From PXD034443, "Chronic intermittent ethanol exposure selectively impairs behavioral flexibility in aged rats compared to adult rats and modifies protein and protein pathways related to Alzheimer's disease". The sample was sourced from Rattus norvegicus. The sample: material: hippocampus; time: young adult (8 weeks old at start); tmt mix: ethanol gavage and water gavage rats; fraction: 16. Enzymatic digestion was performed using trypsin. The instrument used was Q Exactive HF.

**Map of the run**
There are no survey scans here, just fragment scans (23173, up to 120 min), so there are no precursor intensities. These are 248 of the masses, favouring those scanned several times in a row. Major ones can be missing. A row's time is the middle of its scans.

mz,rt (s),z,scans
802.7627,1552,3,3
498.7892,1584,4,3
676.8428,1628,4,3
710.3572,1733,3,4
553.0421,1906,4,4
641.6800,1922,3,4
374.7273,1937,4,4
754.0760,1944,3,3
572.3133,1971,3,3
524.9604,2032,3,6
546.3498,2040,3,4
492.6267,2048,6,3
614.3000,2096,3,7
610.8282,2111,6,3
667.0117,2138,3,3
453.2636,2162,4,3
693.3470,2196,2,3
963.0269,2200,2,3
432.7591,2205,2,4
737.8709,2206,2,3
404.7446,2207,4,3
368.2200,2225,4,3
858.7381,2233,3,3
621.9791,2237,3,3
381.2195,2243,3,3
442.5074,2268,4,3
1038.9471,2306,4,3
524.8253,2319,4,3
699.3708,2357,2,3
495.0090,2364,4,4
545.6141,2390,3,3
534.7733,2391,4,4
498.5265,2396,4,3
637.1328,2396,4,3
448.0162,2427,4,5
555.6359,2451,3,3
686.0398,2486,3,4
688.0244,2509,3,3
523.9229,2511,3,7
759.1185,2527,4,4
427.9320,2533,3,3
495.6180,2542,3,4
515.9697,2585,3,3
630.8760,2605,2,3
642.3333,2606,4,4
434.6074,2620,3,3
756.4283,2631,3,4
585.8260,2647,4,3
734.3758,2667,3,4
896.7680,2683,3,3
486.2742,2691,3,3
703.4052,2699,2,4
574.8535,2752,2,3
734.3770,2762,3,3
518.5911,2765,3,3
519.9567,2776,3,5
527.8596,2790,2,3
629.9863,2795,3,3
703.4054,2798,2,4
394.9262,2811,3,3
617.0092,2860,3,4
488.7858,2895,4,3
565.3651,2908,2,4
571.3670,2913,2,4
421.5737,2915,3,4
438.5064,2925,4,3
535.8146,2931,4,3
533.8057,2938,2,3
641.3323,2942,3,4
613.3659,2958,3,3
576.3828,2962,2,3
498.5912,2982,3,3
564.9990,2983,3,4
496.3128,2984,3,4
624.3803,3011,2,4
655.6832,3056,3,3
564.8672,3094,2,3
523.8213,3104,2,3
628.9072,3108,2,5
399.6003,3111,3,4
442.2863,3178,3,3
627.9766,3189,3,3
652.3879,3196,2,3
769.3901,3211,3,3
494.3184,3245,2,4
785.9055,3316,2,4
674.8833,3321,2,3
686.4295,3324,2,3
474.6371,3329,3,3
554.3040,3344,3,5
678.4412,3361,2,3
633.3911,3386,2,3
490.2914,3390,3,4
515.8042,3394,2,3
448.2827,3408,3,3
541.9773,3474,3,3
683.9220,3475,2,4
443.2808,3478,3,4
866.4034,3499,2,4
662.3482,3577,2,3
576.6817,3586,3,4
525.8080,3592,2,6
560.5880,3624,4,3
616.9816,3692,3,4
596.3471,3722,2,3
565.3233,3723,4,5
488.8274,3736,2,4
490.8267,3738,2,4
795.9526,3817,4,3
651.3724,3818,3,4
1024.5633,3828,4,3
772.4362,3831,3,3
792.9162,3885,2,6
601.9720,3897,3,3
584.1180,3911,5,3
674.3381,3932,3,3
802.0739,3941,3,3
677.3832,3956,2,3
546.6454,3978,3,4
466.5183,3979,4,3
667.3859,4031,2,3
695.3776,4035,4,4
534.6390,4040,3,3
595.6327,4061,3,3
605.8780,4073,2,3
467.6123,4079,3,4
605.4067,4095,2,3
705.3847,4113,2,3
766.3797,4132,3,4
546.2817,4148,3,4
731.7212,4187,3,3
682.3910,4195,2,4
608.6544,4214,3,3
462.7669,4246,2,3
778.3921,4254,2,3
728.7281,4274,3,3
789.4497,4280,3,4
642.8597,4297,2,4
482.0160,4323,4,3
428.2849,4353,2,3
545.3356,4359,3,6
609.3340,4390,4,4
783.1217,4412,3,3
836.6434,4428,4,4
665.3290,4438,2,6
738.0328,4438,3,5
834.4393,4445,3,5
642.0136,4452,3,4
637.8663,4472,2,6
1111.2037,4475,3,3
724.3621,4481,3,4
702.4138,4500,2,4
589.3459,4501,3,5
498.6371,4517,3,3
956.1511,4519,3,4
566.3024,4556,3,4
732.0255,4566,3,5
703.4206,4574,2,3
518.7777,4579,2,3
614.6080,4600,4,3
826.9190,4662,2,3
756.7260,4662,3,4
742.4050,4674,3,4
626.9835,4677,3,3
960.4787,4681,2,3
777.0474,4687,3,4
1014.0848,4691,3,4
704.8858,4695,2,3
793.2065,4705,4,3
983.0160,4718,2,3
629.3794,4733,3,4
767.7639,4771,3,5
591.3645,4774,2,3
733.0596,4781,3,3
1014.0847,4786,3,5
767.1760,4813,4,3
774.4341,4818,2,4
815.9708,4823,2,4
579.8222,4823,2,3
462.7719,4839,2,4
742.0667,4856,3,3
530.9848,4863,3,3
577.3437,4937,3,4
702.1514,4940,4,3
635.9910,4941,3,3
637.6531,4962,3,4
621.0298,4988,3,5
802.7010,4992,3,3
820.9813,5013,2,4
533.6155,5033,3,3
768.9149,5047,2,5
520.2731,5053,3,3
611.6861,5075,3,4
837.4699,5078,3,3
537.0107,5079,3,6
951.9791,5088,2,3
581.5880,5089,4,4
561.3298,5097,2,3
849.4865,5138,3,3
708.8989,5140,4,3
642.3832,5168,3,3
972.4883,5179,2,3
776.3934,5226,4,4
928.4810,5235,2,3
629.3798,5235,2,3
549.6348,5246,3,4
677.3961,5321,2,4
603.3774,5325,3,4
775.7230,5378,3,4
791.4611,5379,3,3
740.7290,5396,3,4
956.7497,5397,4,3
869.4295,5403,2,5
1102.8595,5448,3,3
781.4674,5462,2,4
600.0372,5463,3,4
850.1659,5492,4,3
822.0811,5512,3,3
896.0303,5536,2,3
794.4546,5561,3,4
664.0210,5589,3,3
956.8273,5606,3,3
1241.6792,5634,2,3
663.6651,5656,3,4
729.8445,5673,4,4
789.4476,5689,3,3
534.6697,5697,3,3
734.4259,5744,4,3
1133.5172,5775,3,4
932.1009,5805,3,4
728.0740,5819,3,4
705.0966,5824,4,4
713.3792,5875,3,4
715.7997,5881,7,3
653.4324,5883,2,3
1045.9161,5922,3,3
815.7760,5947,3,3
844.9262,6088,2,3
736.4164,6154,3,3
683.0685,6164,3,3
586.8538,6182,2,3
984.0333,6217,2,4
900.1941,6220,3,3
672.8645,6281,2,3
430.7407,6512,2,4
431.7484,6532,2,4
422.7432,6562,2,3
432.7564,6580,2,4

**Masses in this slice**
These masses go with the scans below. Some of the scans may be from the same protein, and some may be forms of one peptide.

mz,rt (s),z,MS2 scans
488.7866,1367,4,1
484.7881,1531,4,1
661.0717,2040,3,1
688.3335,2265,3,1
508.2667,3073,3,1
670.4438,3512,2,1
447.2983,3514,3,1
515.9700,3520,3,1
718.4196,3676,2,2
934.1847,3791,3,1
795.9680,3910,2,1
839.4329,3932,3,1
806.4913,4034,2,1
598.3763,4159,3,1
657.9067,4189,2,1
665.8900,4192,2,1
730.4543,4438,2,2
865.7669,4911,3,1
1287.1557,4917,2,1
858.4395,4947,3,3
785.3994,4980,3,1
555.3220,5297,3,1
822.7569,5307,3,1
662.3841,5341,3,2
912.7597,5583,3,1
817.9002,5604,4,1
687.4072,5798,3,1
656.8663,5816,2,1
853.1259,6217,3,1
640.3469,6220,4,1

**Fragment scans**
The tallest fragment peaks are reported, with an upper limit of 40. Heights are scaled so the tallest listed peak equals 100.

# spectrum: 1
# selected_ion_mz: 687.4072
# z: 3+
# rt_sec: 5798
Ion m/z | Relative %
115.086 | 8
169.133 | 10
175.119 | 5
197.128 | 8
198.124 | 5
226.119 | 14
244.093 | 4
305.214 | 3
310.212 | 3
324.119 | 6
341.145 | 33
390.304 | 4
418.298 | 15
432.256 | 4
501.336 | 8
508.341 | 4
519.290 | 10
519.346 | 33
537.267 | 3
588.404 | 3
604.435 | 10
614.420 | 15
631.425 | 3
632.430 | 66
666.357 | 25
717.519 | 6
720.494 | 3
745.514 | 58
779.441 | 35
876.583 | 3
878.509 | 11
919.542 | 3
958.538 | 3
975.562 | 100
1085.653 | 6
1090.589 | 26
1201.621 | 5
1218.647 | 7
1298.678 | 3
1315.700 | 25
Fragment annotation:
y1 175.12
y4 432.26
y5 519.29
y6 666.36
y7 779.44
y8 878.51
y9 975.56
y10 1090.59
y11 1218.65
y12 1315.70
b1 418.30
b2 519.35
b3 632.43
b4 745.51
b7 1085.65
y9-NH3 958.54
y11-NH3 1201.62
y12-NH3 1298.68
b2-H2O 501.34
b3-H2O 614.42
a1 390.30
a3 604.44
a4 717.52
PV-CO internal 169.13
PV internal 197.13
PQ-CO internal 198.12
PQ internal 226.12
QD internal 244.09
PVL internal 310.21
PQD internal 341.15
PQDPV internal 537.27
whole tag 305.21
ID: (+304.21)-ITIIPQDPVLFSGSLR
P(correct): 99%
Other possibilities: -
Protein: Multidrug resistance-associated protein 1 (Abcc1, Q8CG09)

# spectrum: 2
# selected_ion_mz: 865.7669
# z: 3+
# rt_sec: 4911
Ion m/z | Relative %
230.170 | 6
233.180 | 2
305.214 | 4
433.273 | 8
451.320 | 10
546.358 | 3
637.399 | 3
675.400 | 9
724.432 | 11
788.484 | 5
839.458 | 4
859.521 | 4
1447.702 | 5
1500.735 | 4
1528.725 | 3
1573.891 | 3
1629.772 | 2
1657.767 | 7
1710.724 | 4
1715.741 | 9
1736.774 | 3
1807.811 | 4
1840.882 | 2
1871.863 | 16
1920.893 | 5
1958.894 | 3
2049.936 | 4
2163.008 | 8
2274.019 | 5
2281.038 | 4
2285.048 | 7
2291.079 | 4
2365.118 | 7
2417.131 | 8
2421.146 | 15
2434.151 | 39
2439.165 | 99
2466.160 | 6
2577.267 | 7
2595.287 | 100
Fragment annotation:
y1 451.32
y2 637.40
y3 724.43
y4 839.46
y9 1447.70
y11 1736.77
y12 1807.81
y13 1920.89
y14 2049.94
y15 2163.01
b1 433.27
b2 546.36
b3 675.40
b4 788.48
b5 859.52
b10 1528.73
b11 1657.77
b13 1871.86
b14 1958.89
a10 1500.74
a11 1629.77
parent 2595.29
whole tag 305.21
ID: (+304.21)-QLELAC(+57.02)ETQEEVDSWK(+304.21), carrying a sodium ion in place of a proton (+21.982 Da) at an undetermined site
P(correct): 90%
Other possibilities: -
Protein: Dynamin-1 (Dnm1, P21575)

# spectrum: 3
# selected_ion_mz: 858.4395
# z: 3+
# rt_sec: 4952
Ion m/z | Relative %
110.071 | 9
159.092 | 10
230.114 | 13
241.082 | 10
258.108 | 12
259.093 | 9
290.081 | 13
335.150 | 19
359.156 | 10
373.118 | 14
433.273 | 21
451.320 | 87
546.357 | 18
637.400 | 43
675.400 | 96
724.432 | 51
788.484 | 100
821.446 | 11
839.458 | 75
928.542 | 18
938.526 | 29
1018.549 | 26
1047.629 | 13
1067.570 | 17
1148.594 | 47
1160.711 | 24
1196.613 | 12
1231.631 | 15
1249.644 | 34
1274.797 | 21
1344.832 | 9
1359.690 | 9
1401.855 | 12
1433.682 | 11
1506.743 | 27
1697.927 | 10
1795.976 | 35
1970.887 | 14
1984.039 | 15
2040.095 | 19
Relative to scan 2, the neutral mass is about 21.98 Da lighter. Shared peaks include that scan's b1, b2, b3, b4, y1, y2, y3 and y4. Shifted by that mass: scan 2's b10 to 1506.74.
Fragment annotation:
y1 451.32
y2 637.40
y3 724.43
y4 839.46
y5 938.53
y6 1067.57
y7 1196.61
b1 433.27
b2 546.36
b3 675.40
b4 788.48
b7 1148.59
b8 1249.64
b10 1506.74
y4-H2O 821.45
b8-H2O 1231.63
b9-H2O 1359.69
TQ internal 230.11
EE-H2O internal 241.08
QE internal 258.11
EE internal 259.09
C(+57.02)E internal 290.08
ETQ internal 359.16
W immonium 159.09
ID: (+304.21)-QLELAC(+57.02)ETQEEVDSWK(+304.21)
P(correct): 99%
Other possibilities: -
Protein: Dynamin-1 (Dnm1, P21575)

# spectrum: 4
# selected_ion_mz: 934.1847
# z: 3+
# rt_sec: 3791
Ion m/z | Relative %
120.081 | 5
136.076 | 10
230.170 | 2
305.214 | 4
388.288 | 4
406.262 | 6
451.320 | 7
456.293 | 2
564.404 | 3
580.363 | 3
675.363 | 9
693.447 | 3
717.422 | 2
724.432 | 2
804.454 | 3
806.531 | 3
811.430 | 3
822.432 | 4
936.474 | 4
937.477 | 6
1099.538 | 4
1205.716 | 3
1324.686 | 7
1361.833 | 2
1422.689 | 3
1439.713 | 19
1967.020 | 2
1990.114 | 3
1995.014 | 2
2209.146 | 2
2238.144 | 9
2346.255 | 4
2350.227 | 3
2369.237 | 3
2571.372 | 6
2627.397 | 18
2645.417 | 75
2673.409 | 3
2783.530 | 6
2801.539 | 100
Fragment annotation:
y1 451.32
y2 564.40
y3 693.45
y4 806.53
y11 1361.83
y16 1990.11
b4 456.29
b7 811.43
b11 1324.69
b12 1439.71
b19 1995.01
b22 2350.23
y21-NH3 2571.37
b12-NH3 1422.69
a19 1967.02
whole tag 305.21
ID: IVSRPEELREDDVGTGAGLLEIK(+304.21)
P(correct): 90%
Other possibilities: -
Protein: T-complex protein 1 subunit gamma (Cct3, Q6P502)

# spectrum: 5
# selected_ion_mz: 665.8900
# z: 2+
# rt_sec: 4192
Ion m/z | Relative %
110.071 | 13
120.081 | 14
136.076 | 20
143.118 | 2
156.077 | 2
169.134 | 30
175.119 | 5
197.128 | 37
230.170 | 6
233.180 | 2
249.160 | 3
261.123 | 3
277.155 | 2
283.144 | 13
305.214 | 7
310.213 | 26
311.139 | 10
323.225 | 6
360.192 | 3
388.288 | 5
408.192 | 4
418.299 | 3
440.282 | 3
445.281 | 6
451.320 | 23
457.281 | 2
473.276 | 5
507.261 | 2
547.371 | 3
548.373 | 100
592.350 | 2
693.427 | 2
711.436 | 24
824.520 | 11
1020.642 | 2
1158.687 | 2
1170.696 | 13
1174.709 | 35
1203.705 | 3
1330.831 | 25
Fragment annotation:
y1 451.32
y2 548.37
y3 711.44
y4 824.52
y6 1020.64
b2 311.14
b3 408.19
b4 507.26
y3-H2O 693.43
a2 283.14
PV-CO internal 169.13
PV internal 197.13
LY-CO internal 249.16
YP internal 261.12
LY internal 277.16
PVL internal 310.21
YPV internal 360.19
YPVL internal 473.28
F immonium 120.08
Y immonium 136.08
whole tag 305.21
ID: FYPVLYPK(+304.21)
P(correct): 99%
Other possibilities: -
Protein: Rap1 GTPase-activating protein (Rap1gap, A0A8I5ZN32)

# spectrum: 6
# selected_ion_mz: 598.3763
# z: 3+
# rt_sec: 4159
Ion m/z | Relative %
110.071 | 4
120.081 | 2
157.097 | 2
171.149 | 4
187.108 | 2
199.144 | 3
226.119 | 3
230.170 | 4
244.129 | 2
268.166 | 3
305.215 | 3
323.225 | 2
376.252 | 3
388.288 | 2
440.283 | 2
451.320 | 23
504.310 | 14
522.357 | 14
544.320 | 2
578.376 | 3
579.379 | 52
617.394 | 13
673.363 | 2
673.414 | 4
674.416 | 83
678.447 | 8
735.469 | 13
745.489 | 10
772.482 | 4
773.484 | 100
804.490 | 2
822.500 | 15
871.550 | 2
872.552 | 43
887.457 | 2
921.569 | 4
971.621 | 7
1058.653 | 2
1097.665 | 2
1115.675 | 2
Fragment annotation:
y1 451.32
y2 522.36
y3 579.38
y4 678.45
y5 735.47
y6 822.50
y7 921.57
b1 376.25
b2 504.31
b3 617.39
b4 674.42
b5 773.48
b6 872.55
b7 971.62
b8 1058.65
b9 1115.68
y6-H2O 804.49
b9-H2O 1097.67
a5 745.49
GV internal 157.10
VV-CO internal 171.15
VS internal 187.11
VV internal 199.14
VSG-H2O internal 226.12
VSG internal 244.13
whole tag 305.22
ID: (+304.21)-AQLGVVVSGVGAK(+304.21)
P(correct): 99%
Other possibilities: -
Protein: Transmembrane protein 132A (Tmem132a, Q80WF4)

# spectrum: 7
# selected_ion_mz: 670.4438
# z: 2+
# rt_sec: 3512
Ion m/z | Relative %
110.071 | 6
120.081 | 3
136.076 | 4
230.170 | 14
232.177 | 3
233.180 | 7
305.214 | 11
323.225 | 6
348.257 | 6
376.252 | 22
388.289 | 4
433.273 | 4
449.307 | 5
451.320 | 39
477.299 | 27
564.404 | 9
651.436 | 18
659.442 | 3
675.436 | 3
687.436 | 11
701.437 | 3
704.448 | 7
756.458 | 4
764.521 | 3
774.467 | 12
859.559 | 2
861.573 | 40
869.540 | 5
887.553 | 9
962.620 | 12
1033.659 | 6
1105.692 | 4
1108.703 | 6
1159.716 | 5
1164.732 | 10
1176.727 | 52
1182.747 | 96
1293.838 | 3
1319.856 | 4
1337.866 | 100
Fragment annotation:
y1 451.32
y4 764.52
b4 675.44
whole tag 305.21
ID: (+304.21)-TIGVITK(+304.21)
P(correct): 65%
Other possibilities: -
Protein: Dynamin-1 (Dnm1, P21575) (or a close relative), if the peptide is right

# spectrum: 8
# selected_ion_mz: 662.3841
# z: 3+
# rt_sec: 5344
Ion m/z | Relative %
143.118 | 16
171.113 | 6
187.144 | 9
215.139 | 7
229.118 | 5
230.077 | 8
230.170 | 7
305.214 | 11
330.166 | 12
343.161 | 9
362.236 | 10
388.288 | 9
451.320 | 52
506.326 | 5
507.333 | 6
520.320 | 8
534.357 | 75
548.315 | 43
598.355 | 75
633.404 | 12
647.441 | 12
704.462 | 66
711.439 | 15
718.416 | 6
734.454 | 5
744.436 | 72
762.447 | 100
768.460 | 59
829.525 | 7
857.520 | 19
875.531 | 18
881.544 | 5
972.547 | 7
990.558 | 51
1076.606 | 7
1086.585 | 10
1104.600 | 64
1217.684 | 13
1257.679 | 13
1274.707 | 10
Fragment annotation:
y1 451.32
y2 598.36
y3 711.44
y4 768.46
y5 881.54
b1 362.24
b2 548.32
b4 762.45
b5 875.53
b6 990.56
b7 1104.60
b8 1217.68
b9 1274.71
y2-CH4SO 534.36
y3-CH4SO 647.44
y4-CH4SO 704.46
b4-H2O 744.44
b5-H2O 857.52
b6-H2O 972.55
b7-H2O 1086.59
b9-NH3 1257.68
a2 520.32
a3 633.40
a4 734.45
a7 1076.61
IG-CO internal 143.12
IG internal 171.11
LT-CO internal 187.14
LT internal 215.14
IN(+0.98) internal 229.12
N(+0.98)N internal 230.08
TIN(+0.98) internal 330.17
IN(+0.98)N internal 343.16
whole tag 305.21
ID: (+304.21)-GWLTIN(+0.98)NIGIM(+15.99)K(+304.21)
P(correct): 95%
Other possibilities: -
Protein: Dynamin-1 (Dnm1, P21575)

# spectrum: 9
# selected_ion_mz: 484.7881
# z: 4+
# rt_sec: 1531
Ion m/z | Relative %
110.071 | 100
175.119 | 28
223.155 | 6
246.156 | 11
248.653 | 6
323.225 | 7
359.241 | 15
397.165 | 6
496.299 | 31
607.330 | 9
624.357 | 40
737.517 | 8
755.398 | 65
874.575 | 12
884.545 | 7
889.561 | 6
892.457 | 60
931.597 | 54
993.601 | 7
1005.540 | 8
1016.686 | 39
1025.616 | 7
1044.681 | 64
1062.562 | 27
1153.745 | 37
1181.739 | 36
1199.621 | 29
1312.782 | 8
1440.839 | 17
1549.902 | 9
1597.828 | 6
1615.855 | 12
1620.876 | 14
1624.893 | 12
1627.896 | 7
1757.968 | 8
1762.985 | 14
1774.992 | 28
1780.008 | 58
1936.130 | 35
Fragment annotation:
y1 175.12
y2 246.16
y3 359.24
y4 496.30
y4++ 248.65
y5 624.36
y6 755.40
y7 892.46
y8 1005.54
y9 1062.56
y10 1199.62
b1 737.52
b2 874.58
b3 931.60
b4 1044.68
b5 1181.74
b6 1312.78
b7 1440.84
y5-NH3 607.33
a4 1016.69
a5 1153.75
parent 1936.13
HMQ internal 397.17
H immonium 110.07
ID: (+304.21)-K(+304.21)HGIHMQHIAR
P(correct): 99%
Other possibilities: -
Protein: Low molecular weight phosphotyrosine protein phosphatase (Acp1, P41498)

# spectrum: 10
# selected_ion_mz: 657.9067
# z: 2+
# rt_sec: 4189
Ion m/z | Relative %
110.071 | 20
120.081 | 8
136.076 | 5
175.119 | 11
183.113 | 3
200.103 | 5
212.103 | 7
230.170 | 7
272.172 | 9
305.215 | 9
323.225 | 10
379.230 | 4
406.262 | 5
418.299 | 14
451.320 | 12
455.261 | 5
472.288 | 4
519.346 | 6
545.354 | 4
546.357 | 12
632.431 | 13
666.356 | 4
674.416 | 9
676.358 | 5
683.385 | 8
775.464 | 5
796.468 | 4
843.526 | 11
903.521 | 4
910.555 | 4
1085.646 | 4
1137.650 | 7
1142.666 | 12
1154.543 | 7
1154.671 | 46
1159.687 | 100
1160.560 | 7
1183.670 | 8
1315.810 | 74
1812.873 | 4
Fragment annotation:
y1 175.12
y4 472.29
y6 683.39
y7 796.47
b1 406.26
b2 519.35
b3 632.43
b5 843.53
y4-NH3 455.26
y6-NH3 666.36
whole tag 305.22
ID: (+304.21)-TILPNPLSR
P(correct): 90%
Other possibilities: -
Protein: Receptor-type tyrosine-protein phosphatase R (Ptprr, O08617)

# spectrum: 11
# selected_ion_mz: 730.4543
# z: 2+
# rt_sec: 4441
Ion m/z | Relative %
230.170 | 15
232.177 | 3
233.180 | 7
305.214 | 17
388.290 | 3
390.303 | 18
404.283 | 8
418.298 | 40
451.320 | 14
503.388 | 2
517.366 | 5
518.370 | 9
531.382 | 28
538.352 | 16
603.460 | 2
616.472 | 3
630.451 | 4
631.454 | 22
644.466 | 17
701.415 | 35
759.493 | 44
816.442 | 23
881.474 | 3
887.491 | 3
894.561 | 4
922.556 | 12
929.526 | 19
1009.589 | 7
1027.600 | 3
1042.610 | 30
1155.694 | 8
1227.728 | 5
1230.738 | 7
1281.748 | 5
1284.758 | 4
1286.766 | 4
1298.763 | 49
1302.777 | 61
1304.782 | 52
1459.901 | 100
Fragment annotation:
y1 451.32
y2 538.35
y3 701.42
y4 816.44
y5 929.53
y6 1042.61
b1 418.30
b2 531.38
b3 644.47
b4 759.49
b5 922.56
b6 1009.59
a1 390.30
a2 503.39
a3 616.47
a5 894.56
parent 1459.90
whole tag 305.21
ID: (+304.21)-ILLDYSK(+304.21)
P(correct): 65%
Other possibilities: (+304.21)-ILDLYSK(+304.21) (confidence 5%)

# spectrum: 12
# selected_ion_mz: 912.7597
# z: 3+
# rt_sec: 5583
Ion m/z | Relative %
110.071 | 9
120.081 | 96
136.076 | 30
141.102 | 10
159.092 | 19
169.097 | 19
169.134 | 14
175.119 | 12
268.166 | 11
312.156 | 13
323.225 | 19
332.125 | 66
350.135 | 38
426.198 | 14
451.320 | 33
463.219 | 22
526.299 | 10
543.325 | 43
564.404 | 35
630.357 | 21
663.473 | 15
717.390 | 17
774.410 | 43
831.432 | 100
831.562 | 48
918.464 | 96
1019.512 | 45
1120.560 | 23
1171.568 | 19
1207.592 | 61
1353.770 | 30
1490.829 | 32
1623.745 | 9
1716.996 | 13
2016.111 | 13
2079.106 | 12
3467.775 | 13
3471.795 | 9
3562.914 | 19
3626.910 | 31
Fragment annotation:
y1 175.12
y5 543.33
y6 630.36
y7 717.39
y8 774.41
y9 831.43
y10 918.46
y11 1019.51
y12 1120.56
y13 1207.59
y17 1623.75
b3 350.14
b4 463.22
y5-NH3 526.30
b3-H2O 332.13
PGL internal 268.17
F immonium 120.08
Y immonium 136.08
W immonium 159.09
ID: DSFLYSTWLDDSVSTTSGGSSPGLTR
P(correct): 99%
Other possibilities: -
Protein: Rap1 GTPase-activating protein (Rap1gap, A0A8I5ZN32)

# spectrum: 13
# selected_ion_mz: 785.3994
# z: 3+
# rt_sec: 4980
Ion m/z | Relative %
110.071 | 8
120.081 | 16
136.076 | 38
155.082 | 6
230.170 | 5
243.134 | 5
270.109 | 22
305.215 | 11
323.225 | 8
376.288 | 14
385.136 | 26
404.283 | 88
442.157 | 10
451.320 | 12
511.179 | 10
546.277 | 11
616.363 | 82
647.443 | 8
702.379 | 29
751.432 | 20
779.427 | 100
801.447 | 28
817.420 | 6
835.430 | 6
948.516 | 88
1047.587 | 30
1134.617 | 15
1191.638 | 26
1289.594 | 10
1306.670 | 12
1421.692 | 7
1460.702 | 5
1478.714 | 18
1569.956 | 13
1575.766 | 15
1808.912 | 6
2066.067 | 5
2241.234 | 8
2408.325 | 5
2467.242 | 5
Fragment annotation:
y5 546.28
y6 702.38
y7 801.45
y8 948.52
y9 1047.59
y10 1134.62
y11 1191.64
y12 1306.67
y13 1421.69
y14 1478.71
y15 1575.77
b1 404.28
b3 616.36
b4 779.43
b14 1808.91
y2-H2O 243.13
y14-H2O 1460.70
b10-H2O 1289.59
a1 376.29
a4 751.43
PG internal 155.08
PGD internal 270.11
PGDD internal 385.14
PGDDG internal 442.16
F immonium 120.08
Y immonium 136.08
whole tag 305.22
ID: (+304.21)-VPDYPGDDGSVFVRPSTEL
P(correct): 99%
Other possibilities: -
Protein: Prostaglandin G/H synthase 1 (Ptgs1, Q63921)

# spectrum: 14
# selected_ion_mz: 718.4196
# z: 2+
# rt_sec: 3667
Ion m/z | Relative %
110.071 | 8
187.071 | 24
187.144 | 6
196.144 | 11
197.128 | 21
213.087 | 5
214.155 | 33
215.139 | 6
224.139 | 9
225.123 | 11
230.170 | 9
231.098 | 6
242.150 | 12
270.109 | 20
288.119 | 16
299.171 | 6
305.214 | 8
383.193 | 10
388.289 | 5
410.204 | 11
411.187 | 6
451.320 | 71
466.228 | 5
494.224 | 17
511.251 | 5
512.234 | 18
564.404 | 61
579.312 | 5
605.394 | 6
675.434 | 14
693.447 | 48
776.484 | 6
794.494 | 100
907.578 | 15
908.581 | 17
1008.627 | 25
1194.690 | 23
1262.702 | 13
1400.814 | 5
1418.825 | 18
Fragment annotation:
y1 451.32
y2 564.40
y3 693.45
y4 794.49
y5 907.58
y6 1008.63
y8 1194.69
b2 242.15
b3 299.17
y3-H2O 675.43
y4-H2O 776.48
b2-H2O 224.14
b2-NH3 225.12
b4-H2O 410.20
b4-NH3 411.19
b5-H2O 511.25
b5-NH3 512.23
a2 214.16
GE internal 187.07
TL-CO internal 187.14
TL-H2O internal 197.13
ET-H2O internal 213.09
TL internal 215.14
ET internal 231.10
GET-H2O internal 270.11
GET internal 288.12
whole tag 305.21
y5 isotope 908.58
ID: QLGETLTELK(+304.21)
P(correct): 99%
Other possibilities: -
Protein: SRC kinase signaling inhibitor 1 (Srcin1, Q9QXY2)

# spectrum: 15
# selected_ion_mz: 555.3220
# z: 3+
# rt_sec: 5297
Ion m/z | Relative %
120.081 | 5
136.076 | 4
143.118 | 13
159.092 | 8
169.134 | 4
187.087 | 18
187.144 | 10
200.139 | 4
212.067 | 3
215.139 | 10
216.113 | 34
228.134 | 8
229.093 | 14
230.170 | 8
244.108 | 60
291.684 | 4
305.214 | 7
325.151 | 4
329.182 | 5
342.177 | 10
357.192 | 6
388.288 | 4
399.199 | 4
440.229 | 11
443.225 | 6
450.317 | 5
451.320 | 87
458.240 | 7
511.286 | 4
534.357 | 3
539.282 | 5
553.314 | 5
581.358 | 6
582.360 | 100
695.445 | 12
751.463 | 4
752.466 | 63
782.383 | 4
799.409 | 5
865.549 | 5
Fragment annotation:
y1 451.32
y2 582.36
y2++ 291.68
y3 695.45
y4 752.47
y5 865.55
b2 244.11
b3 357.19
b4 458.24
b7 799.41
b4-H2O 440.23
b5-H2O 553.31
b7-NH3 782.38
a2 216.11
LT-CO internal 187.14
IN-CO internal 200.14
LT internal 215.14
IN internal 228.13
NN internal 229.09
TIN internal 329.18
INN internal 342.18
NNIG internal 399.20
TINN internal 443.23
W immonium 159.09
whole tag 305.21
ID: GWLTINNIGIMK(+304.21)
P(correct): 99%
Other possibilities: -
Protein: Dynamin-1 (Dnm1, P21575)

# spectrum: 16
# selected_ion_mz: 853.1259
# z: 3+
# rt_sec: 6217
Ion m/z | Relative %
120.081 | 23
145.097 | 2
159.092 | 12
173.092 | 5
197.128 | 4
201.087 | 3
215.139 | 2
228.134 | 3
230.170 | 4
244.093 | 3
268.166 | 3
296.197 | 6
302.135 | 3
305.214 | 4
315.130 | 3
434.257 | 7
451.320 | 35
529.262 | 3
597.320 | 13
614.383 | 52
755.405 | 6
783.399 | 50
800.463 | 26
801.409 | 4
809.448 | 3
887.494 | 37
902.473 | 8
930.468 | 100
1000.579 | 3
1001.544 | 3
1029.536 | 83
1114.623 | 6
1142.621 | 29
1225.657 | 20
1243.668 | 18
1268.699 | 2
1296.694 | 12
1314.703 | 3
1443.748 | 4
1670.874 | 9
Fragment annotation:
y1 451.32
y2 614.38
y3 800.46
y4 887.49
y5 1000.58
y6 1114.62
b1 434.26
b2 597.32
b3 783.40
b4 930.47
b5 1029.54
b6 1142.62
b7 1243.67
b8 1314.70
b9 1443.75
b11 1670.87
b7-H2O 1225.66
b8-H2O 1296.69
a3 755.41
a4 902.47
a5 1001.54
TA-CO internal 145.10
TA internal 173.09
LT-H2O internal 197.13
AE internal 201.09
LT internal 215.14
NL internal 228.13
EN internal 244.09
TAE internal 302.14
AEN internal 315.13
F immonium 120.08
W immonium 159.09
whole tag 305.21
ID: (+304.21)-EYWFVLTAENLSWYK(+304.21)
P(correct): 99%
Other possibilities: -
Protein: Dynamin-1 (Dnm1, P21575)

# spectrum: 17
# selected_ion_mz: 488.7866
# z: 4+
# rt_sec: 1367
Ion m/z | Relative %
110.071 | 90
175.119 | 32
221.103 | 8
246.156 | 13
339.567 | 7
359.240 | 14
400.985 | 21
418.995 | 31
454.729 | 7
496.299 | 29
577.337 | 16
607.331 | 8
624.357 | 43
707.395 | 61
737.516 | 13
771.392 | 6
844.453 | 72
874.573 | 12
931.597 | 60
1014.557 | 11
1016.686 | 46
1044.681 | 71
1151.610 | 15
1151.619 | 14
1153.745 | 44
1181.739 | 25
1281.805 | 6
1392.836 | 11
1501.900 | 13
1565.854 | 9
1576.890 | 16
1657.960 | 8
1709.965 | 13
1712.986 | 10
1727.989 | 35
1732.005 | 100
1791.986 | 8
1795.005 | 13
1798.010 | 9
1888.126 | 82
Compared with scan 9, this peptide measures about 15.99 Da heavier. Recurring here: scan 9's b3, b4, b5, y1, y2, y3, y4 and y5. Moved by the same mass: that scan's y6 to 771.39.
Fragment annotation:
y1 175.12
y2 246.16
y3 359.24
y4 496.30
y5 624.36
y6 771.39
y7++ 454.73
b1 737.52
b2 874.57
b3 931.60
b4 1044.68
b5 1181.74
y5-NH3 607.33
y6-CH4SO 707.40
y7-CH4SO 844.45
y9-CH4SO 1014.56
y10-CH4SO 1151.62
b7-CH4SO 1392.84
a4 1016.69
a5 1153.75
H immonium 110.07
ID: (+304.21)-K(+304.21)HGIHM(+15.99)QHIAR
P(correct): 99%
Other possibilities: -
Protein: Low molecular weight phosphotyrosine protein phosphatase (Acp1, P41498)

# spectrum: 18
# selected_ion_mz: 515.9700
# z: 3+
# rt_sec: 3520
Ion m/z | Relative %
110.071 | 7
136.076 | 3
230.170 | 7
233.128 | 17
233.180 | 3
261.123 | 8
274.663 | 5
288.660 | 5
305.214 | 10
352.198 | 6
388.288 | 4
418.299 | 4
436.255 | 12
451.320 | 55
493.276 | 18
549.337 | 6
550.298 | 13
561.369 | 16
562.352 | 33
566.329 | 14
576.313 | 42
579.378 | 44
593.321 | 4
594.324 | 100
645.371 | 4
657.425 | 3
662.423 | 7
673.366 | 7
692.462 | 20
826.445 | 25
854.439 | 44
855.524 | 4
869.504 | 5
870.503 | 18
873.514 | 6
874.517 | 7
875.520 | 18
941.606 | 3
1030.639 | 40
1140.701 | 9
Fragment annotation:
y1 451.32
y2 579.38
y3 692.46
y4 855.52
b1 436.26
b2 493.28
b3 594.32
b5 854.44
y2-H2O 561.37
y2-NH3 562.35
b3-H2O 576.31
b4-H2O 673.37
a3 566.33
a5 826.45
PY-CO internal 233.13
PY internal 261.12
Y immonium 136.08
whole tag 305.21
ID: (+304.21)-MGTPYLQK(+304.21)
P(correct): 99%
Other possibilities: -
Protein: Dynamin-1 (Dnm1, P21575)

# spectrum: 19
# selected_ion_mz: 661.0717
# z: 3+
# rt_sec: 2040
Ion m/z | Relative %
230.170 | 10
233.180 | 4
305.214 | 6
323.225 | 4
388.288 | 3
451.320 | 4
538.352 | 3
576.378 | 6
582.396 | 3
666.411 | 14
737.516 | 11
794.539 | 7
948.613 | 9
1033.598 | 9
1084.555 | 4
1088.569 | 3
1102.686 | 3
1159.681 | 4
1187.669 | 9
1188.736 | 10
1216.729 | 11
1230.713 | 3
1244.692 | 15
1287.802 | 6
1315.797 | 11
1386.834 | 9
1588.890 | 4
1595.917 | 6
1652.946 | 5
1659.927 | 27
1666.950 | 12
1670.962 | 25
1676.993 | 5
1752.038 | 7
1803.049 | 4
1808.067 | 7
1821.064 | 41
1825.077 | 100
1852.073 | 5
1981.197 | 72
Fragment annotation:
y1 451.32
y2 538.35
y4 666.41
y9 1033.60
y11 1187.67
y12 1244.69
b1 737.52
b2 794.54
b4 948.61
b6 1102.69
b8 1216.73
b9 1315.80
b10 1386.83
a8 1188.74
a9 1287.80
parent 1981.20
whole tag 305.21
ID: (+304.21)-K(+304.21)GPGPGGGVAGSK(+304.21)
P(correct): 99%
Other possibilities: -
Protein: ArfGAP with FG repeats 2 (Agfg2, A0A8I6GAX8)

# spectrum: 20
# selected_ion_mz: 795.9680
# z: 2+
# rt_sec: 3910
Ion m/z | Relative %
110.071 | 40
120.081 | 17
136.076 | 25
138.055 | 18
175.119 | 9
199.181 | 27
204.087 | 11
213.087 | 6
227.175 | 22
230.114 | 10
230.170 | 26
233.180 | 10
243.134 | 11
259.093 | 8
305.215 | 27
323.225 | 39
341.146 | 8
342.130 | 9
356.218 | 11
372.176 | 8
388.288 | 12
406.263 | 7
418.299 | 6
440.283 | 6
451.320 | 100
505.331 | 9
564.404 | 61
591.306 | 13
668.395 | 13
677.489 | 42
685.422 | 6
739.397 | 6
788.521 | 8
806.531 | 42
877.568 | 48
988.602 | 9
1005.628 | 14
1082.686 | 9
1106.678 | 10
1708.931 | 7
Fragment annotation:
y1 451.32
y2 564.40
y3 677.49
y4 806.53
y5 877.57
y6 1005.63
y7 1106.68
b2 227.18
b3 356.22
y4-H2O 788.52
y6-NH3 988.60
a2 199.18
TQ internal 230.11
LE internal 243.13
EE internal 259.09
LEE internal 372.18
whole tag 305.22
ID: LLEETQAELLK(+304.21)
P(correct): 99%
Other possibilities: -
Protein: SRC kinase signaling inhibitor 1 (Srcin1, Q9QXY2)

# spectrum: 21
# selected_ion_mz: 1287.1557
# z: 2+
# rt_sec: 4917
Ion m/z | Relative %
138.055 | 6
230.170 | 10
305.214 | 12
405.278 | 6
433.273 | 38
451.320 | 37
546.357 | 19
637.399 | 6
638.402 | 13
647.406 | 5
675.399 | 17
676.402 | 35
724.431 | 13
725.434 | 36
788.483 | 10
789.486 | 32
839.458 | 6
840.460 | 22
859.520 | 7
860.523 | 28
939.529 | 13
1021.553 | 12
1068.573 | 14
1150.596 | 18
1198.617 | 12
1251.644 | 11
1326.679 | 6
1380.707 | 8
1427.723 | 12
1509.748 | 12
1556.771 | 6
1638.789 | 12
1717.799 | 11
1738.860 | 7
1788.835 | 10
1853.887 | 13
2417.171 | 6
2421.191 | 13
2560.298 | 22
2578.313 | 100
The same neutral mass as scan 3, in a different charge state. The peaks in common include scan 3's b1, b2, b3, b4, y1, y2, y3 and y4.
Fragment annotation:
y1 451.32
y2 637.40
y3 724.43
y4 839.46
b1 433.27
b2 546.36
b3 675.40
b4 788.48
b5 859.52
a1 405.28
a3 647.41
whole tag 305.21
ID: (+304.21)-QLELAC(+57.02)ETQEEVDSWK(+304.21)
P(correct): 99%
Other possibilities: -
Protein: Dynamin-1 (Dnm1, P21575)

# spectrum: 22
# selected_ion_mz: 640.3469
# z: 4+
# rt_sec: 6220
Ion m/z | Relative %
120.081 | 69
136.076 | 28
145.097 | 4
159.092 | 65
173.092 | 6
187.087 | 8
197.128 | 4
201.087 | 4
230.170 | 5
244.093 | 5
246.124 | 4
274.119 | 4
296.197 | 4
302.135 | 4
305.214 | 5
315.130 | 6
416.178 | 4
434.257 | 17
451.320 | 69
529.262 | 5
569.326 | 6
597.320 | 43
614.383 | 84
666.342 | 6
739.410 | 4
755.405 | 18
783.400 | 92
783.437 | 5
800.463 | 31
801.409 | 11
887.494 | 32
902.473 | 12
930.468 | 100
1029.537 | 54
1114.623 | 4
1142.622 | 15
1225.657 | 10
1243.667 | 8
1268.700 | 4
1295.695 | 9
Fragment annotation:
y1 451.32
y2 614.38
y3 800.46
y4 887.49
y6 1114.62
b1 434.26
b2 597.32
b3 783.40
b4 930.47
b5 1029.54
b6 1142.62
b7 1243.67
y3-NH3 783.44
b7-H2O 1225.66
a2 569.33
a3 755.41
a4 902.47
TA-CO internal 145.10
TA internal 173.09
AE internal 201.09
EN internal 244.09
SW-CO internal 246.12
SW internal 274.12
TAE internal 302.14
AEN internal 315.13
TAEN internal 416.18
F immonium 120.08
Y immonium 136.08
W immonium 159.09
whole tag 305.21
ID: (+304.21)-EYWFVLTAENLSWYK(+304.21) at M+1
P(correct): 99%
Other possibilities: -
Protein: Dynamin-1 (Dnm1, P21575)

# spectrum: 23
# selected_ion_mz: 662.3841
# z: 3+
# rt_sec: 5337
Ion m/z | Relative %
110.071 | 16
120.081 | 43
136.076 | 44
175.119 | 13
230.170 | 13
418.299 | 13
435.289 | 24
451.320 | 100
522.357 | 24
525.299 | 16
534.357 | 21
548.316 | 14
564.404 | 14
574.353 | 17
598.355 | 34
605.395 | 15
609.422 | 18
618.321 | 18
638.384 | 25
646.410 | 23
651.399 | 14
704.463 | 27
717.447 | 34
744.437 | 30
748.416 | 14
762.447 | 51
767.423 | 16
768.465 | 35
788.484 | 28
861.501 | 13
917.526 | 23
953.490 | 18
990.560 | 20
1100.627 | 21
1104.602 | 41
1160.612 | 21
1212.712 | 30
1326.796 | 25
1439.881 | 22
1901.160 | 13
Same precursor as scan 8 and at about the same time. The peaks in common include that scan's b2, b4, b6, b7, y1, y2 and y4.
Fragment annotation:
y1 451.32
y2 598.36
y4 768.47
b2 548.32
b4 762.45
b6 990.56
b7 1104.60
y2-CH4SO 534.36
y4-CH4SO 704.46
b4-H2O 744.44
ID: (+304.21)-GWLTIN(+0.98)NIGIM(+15.99)K(+304.21)
P(correct): 90%
Other possibilities: (+304.21)-GWLTINN(+0.98)IGIM(+15.99)K(+304.21) (confidence 5%)
Protein: Dynamin-1 (Dnm1, P21575)

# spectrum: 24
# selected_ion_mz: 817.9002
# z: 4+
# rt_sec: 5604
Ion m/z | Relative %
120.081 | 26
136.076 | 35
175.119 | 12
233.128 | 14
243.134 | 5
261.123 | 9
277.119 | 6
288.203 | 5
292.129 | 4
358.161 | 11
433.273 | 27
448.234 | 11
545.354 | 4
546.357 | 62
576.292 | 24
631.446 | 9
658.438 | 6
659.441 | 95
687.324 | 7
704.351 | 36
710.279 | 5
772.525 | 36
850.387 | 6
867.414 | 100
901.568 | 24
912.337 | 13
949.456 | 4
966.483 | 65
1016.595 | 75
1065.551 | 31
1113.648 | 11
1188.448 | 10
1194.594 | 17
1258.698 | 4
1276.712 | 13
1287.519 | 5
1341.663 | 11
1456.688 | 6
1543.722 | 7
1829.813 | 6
Fragment annotation:
y1 175.12
y2 288.20
y3 448.23
y4 576.29
y5 704.35
y6 867.41
y7 966.48
y8 1065.55
y9 1194.59
y10 1341.66
y11 1456.69
y12 1543.72
y15 1829.81
b1 433.27
b2 546.36
b3 659.44
b4 772.53
b5 901.57
b6 1016.60
b7 1113.65
b8 1276.71
y5-NH3 687.32
y6-NH3 850.39
y7-NH3 949.46
b8-H2O 1258.70
a3 631.45
PY-CO internal 233.13
IE internal 243.13
PY internal 261.12
FE internal 277.12
YQ internal 292.13
IED internal 358.16
PYYGND internal 710.28
F immonium 120.08
Y immonium 136.08
ID: (+304.21)-QLIIEDPYYGNDSDFEVVYQQC(+57.02)LR
P(correct): 99%
Other possibilities: -
Protein: Low molecular weight phosphotyrosine protein phosphatase (Acp1, P41498)

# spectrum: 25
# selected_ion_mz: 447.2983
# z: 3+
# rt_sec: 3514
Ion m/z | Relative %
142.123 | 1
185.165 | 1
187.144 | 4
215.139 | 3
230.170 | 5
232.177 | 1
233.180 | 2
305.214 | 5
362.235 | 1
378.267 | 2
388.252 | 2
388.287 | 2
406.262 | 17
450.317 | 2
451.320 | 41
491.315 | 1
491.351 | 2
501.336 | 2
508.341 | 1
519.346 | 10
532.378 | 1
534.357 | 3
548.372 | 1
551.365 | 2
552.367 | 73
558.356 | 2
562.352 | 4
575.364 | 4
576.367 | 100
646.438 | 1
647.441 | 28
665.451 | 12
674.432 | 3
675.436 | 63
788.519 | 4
Fragment annotation:
y1 451.32
y2 552.37
y3 665.45
b1 406.26
b2 519.35
b3 576.37
b4 675.44
b5 788.52
y2-H2O 534.36
y3-H2O 647.44
b2-H2O 501.34
b3-H2O 558.36
a1 378.27
a2 491.35
a3 548.37
IT-CO internal 187.14
IT internal 215.14
whole tag 305.21
ID: (+304.21)-TIGVITK(+304.21)
P(correct): 90%
Other possibilities: (+304.21)-TLGVITK(+304.21) (confidence 5%)
Protein: Dynamin-1 (Dnm1, P21575) (or a close relative)

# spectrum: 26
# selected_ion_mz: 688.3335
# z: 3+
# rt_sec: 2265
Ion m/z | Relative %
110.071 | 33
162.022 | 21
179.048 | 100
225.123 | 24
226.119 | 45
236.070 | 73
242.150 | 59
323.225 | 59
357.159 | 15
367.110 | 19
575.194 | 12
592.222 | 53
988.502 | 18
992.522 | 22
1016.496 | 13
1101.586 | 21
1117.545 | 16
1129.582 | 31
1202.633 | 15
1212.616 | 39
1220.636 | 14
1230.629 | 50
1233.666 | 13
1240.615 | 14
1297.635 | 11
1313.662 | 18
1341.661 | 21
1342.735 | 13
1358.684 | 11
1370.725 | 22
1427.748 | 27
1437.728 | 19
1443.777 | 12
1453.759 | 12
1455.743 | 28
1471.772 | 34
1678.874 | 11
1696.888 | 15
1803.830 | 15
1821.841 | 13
Fragment annotation:
y1 179.05
y2 236.07
y3 367.11
y5 592.22
b8 1233.67
b9 1370.73
b10 1471.77
b12 1696.89
y5-NH3 575.19
b10-H2O 1453.76
b12-H2O 1678.87
a9 1342.74
a10 1443.78
PQM internal 357.16
H immonium 110.07
ID: (+304.21)-IQLETSEQHTPQMGC(+57.02)
P(correct): 90%
Other possibilities: -
Protein: Rap1 GTPase-activating protein (Rap1gap, A0A8I5ZN32)

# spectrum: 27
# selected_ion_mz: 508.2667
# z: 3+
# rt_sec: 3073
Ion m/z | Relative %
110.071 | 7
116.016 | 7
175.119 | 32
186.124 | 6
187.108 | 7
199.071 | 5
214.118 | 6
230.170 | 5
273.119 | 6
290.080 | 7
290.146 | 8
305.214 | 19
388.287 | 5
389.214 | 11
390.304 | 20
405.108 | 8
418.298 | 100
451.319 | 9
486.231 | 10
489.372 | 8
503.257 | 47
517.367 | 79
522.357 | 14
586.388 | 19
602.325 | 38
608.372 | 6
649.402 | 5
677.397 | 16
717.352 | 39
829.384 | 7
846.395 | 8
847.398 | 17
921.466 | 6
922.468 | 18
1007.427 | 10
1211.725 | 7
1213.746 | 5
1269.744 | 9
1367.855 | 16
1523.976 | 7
Fragment annotation:
y1 175.12
y2 290.15
y3 389.21
y4 503.26
y5 602.33
y6 717.35
y7 846.40
b1 418.30
b2 517.37
b3 677.40
b5 921.47
y2-NH3 273.12
y4-NH3 486.23
a1 390.30
a2 489.37
a3 649.40
VN-CO internal 186.12
VN internal 214.12
C(+57.02)E internal 290.08
C(+57.02)ED internal 405.11
whole tag 305.21
ID: (+304.21)-LVC(+57.02)EDVNVDR
P(correct): 99%
Other possibilities: -
Protein: Rap1 GTPase-activating protein (Rap1gap, A0A8I5ZN32)

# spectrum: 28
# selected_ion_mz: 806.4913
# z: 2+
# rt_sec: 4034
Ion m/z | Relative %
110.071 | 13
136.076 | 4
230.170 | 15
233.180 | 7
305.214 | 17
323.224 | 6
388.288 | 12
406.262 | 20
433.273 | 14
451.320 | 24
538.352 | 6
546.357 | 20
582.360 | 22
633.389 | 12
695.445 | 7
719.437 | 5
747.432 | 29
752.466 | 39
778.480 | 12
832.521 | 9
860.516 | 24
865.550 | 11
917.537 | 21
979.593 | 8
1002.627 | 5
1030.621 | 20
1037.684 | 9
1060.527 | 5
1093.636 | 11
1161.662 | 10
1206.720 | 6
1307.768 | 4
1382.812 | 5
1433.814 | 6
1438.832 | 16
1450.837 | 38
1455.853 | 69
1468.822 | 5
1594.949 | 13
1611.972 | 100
Compared with scan 15, the neutral mass is about 51.98 Da lighter. Recurring here: scan 15's y1, y2, y3, y4 and y5. Moved by the same mass: scan 15's b4 to 406.26 (b1 here), b7 to 747.43 (b4 here).
Fragment annotation:
y1 451.32
y2 582.36
y3 695.45
y4 752.47
y5 865.55
y6 979.59
y7 1093.64
y8 1206.72
b1 406.26
b3 633.39
b4 747.43
b5 860.52
b6 917.54
b7 1030.62
b8 1161.66
a4 719.44
a5 832.52
a7 1002.63
parent 1611.97
whole tag 305.21
ID: (+304.21)-TINNIGIMK(+304.21)
P(correct): 99%
Other possibilities: -
Protein: Dynamin-1 (Dnm1, P21575)

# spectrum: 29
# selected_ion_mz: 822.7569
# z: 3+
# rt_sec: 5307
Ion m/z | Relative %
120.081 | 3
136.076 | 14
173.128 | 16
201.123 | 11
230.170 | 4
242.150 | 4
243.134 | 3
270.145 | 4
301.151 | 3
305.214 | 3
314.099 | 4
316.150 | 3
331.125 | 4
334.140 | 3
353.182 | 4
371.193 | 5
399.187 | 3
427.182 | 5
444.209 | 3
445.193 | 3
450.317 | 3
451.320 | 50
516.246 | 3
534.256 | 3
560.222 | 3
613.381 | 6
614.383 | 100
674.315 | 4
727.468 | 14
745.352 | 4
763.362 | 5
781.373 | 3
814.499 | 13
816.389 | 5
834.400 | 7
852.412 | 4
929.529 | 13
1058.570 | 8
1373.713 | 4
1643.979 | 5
Fragment annotation:
y1 451.32
y2 614.38
y3 727.47
y4 814.50
y5 929.53
y6 1058.57
y9 1373.71
b2 201.12
b8 781.37
b9 852.41
b3-H2O 270.15
b4-H2O 371.19
b5-H2O 534.26
b8-H2O 763.36
b9-H2O 834.40
a2 173.13
LQ internal 242.15
LE internal 243.13
SAAA internal 301.15
SDL internal 316.15
QSD internal 331.13
LQSD internal 444.21
SDLE internal 445.19
Y immonium 136.08
whole tag 305.21
ID: SLSTYSAAALQSDLEDSLYK(+304.21)
P(correct): 99%
Other possibilities: -
Protein: SRC kinase signaling inhibitor 1 (Srcin1, Q9QXY2)

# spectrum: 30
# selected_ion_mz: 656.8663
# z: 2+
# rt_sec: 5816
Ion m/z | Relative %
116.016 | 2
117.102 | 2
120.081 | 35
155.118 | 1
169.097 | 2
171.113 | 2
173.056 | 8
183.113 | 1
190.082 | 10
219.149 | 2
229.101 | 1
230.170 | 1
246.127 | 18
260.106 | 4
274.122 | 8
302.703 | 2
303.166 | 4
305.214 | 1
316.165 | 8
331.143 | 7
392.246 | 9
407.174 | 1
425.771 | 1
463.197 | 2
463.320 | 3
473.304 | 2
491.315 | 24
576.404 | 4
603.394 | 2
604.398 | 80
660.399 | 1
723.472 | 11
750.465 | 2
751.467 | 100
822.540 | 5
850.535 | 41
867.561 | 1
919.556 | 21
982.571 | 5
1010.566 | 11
Fragment annotation:
y2 190.08
y3 303.17
y4 463.20
b1 392.25
b2 491.32
b3 604.40
b4 751.47
b5 850.54
b6 1010.57
y2-NH3 173.06
b2-H2O 473.30
a2 463.32
a3 576.40
a4 723.47
a5 822.54
a6 982.57
LG internal 171.11
C(+57.02)L-CO internal 246.13
VC(+57.02) internal 260.11
C(+57.02)L internal 274.12
C(+57.02)LG internal 331.14
FVC(+57.02) internal 407.17
F immonium 120.08
whole tag 305.21
ID: (+304.21)-SVLFVC(+57.02)LGN
P(correct): 99%
Other possibilities: -
Protein: Low molecular weight phosphotyrosine protein phosphatase (Acp1, P41498)

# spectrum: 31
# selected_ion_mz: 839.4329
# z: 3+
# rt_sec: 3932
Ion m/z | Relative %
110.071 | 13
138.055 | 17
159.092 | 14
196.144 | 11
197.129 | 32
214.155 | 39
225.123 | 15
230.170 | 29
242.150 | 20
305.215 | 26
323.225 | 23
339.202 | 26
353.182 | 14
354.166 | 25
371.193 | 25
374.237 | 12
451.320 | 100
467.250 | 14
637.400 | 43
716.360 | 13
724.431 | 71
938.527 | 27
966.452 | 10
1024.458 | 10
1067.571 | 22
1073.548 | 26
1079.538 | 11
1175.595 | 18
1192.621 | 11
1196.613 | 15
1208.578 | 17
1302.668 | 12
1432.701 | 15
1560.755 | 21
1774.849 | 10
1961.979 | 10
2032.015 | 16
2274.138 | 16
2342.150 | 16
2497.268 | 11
Compared with scan 3, this peptide measures about 57.02 Da lighter. Shared peaks include scan 3's y1, y2, y3, y5, y6 and y7. Moved by the same mass: scan 3's b8 to 1192.62.
Fragment annotation:
y1 451.32
y2 637.40
y3 724.43
y5 938.53
y6 1067.57
y7 1196.61
b8 1192.62
b8-NH3 1175.60
b9-H2O 1302.67
b10-NH3 1432.70
b11-H2O 1560.76
b13-H2O 1774.85
W immonium 159.09
whole tag 305.22
ID: (+304.21)-QLELACETQEEVDSWK(+304.21)
P(correct): 90%
Other possibilities: -
Protein: Dynamin-1 (Dnm1, P21575)

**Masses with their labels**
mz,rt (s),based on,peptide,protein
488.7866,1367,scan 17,(+304.21)-K(+304.21)HGIHM(+15.99)QHIAR,Acp1
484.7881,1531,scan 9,(+304.21)-K(+304.21)HGIHMQHIAR,Acp1
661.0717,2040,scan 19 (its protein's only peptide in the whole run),(+304.21)-K(+304.21)GPGPGGGVAGSK(+304.21),Agfg2 (rests on one peptide)
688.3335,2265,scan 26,(+304.21)-IQLETSEQHTPQMGC(+57.02),Rap1gap
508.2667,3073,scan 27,(+304.21)-LVC(+57.02)EDVNVDR,Rap1gap
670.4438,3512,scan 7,(+304.21)-TIGVITK(+304.21) (uncertain),"Dnm1 (or a close relative), if the peptide is right"
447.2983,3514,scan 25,(+304.21)-TIGVITK(+304.21),Dnm1 (or a close relative)
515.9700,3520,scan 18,(+304.21)-MGTPYLQK(+304.21),Dnm1
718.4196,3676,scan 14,QLGETLTELK(+304.21),Srcin1
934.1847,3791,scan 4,IVSRPEELREDDVGTGAGLLEIK(+304.21),Cct3
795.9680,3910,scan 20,LLEETQAELLK(+304.21),Srcin1
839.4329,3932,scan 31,(+304.21)-QLELACETQEEVDSWK(+304.21),Dnm1
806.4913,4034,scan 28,(+304.21)-TINNIGIMK(+304.21),Dnm1
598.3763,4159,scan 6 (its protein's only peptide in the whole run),(+304.21)-AQLGVVVSGVGAK(+304.21),Tmem132a (rests on one peptide)
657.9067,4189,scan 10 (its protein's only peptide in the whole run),(+304.21)-TILPNPLSR,Ptprr (rests on one peptide)
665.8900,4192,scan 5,FYPVLYPK(+304.21),Rap1gap
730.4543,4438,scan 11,(+304.21)-ILLDYSK(+304.21) (uncertain),-
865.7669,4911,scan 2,"(+304.21)-QLELAC(+57.02)ETQEEVDSWK(+304.21), carrying a sodium ion in place of a proton (+21.982 Da) at an undetermined site",Dnm1
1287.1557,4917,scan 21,(+304.21)-QLELAC(+57.02)ETQEEVDSWK(+304.21),Dnm1
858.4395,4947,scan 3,(+304.21)-QLELAC(+57.02)ETQEEVDSWK(+304.21),Dnm1
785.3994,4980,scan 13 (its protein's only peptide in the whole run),(+304.21)-VPDYPGDDGSVFVRPSTEL,Ptgs1 (rests on one peptide)
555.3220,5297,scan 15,GWLTINNIGIMK(+304.21),Dnm1
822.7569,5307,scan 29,SLSTYSAAALQSDLEDSLYK(+304.21),Srcin1
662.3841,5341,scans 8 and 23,(+304.21)-GWLTIN(+0.98)NIGIM(+15.99)K(+304.21),Dnm1
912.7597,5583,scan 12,DSFLYSTWLDDSVSTTSGGSSPGLTR,Rap1gap
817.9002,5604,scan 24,(+304.21)-QLIIEDPYYGNDSDFEVVYQQC(+57.02)LR,Acp1
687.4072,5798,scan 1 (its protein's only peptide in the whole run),(+304.21)-ITIIPQDPVLFSGSLR,Abcc1 (rests on one peptide)
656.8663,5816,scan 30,(+304.21)-SVLFVC(+57.02)LGN,Acp1
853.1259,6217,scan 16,(+304.21)-EYWFVLTAENLSWYK(+304.21),Dnm1
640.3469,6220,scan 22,(+304.21)-EYWFVLTAENLSWYK(+304.21) at M+1,Dnm1

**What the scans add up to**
- Scans 2, 3, 8, 15, 16, 18, 21, 22, 23, 25, 28 and 31: 6 peptides of Dynamin-1 (Dnm1, P21575). These scans cover residues 200-206, 272-279, 524-535, 540-554 and 602-617 of its 864 residues. 1 of the peptides could also come from a close relative. Scan 7 may belong here too.
- Scans 5, 12, 26 and 27: 4 peptides of Rap1 GTPase-activating protein (Rap1gap, A0A8I5ZN32). These scans cover residues 223-240, 695-720 and 739-753 of its 753 residues.
- Scans 9, 17, 24 and 30: 3 peptides of Low molecular weight phosphotyrosine protein phosphatase (Acp1, P41498). These scans cover residues 8-16, 66-76 and 125-148 of its 158 residues.
- Scans 14, 20 and 29: 3 peptides of SRC kinase signaling inhibitor 1 (Srcin1, Q9QXY2). These scans cover residues 469-488, 802-811 and 967-977 of its 1197 residues.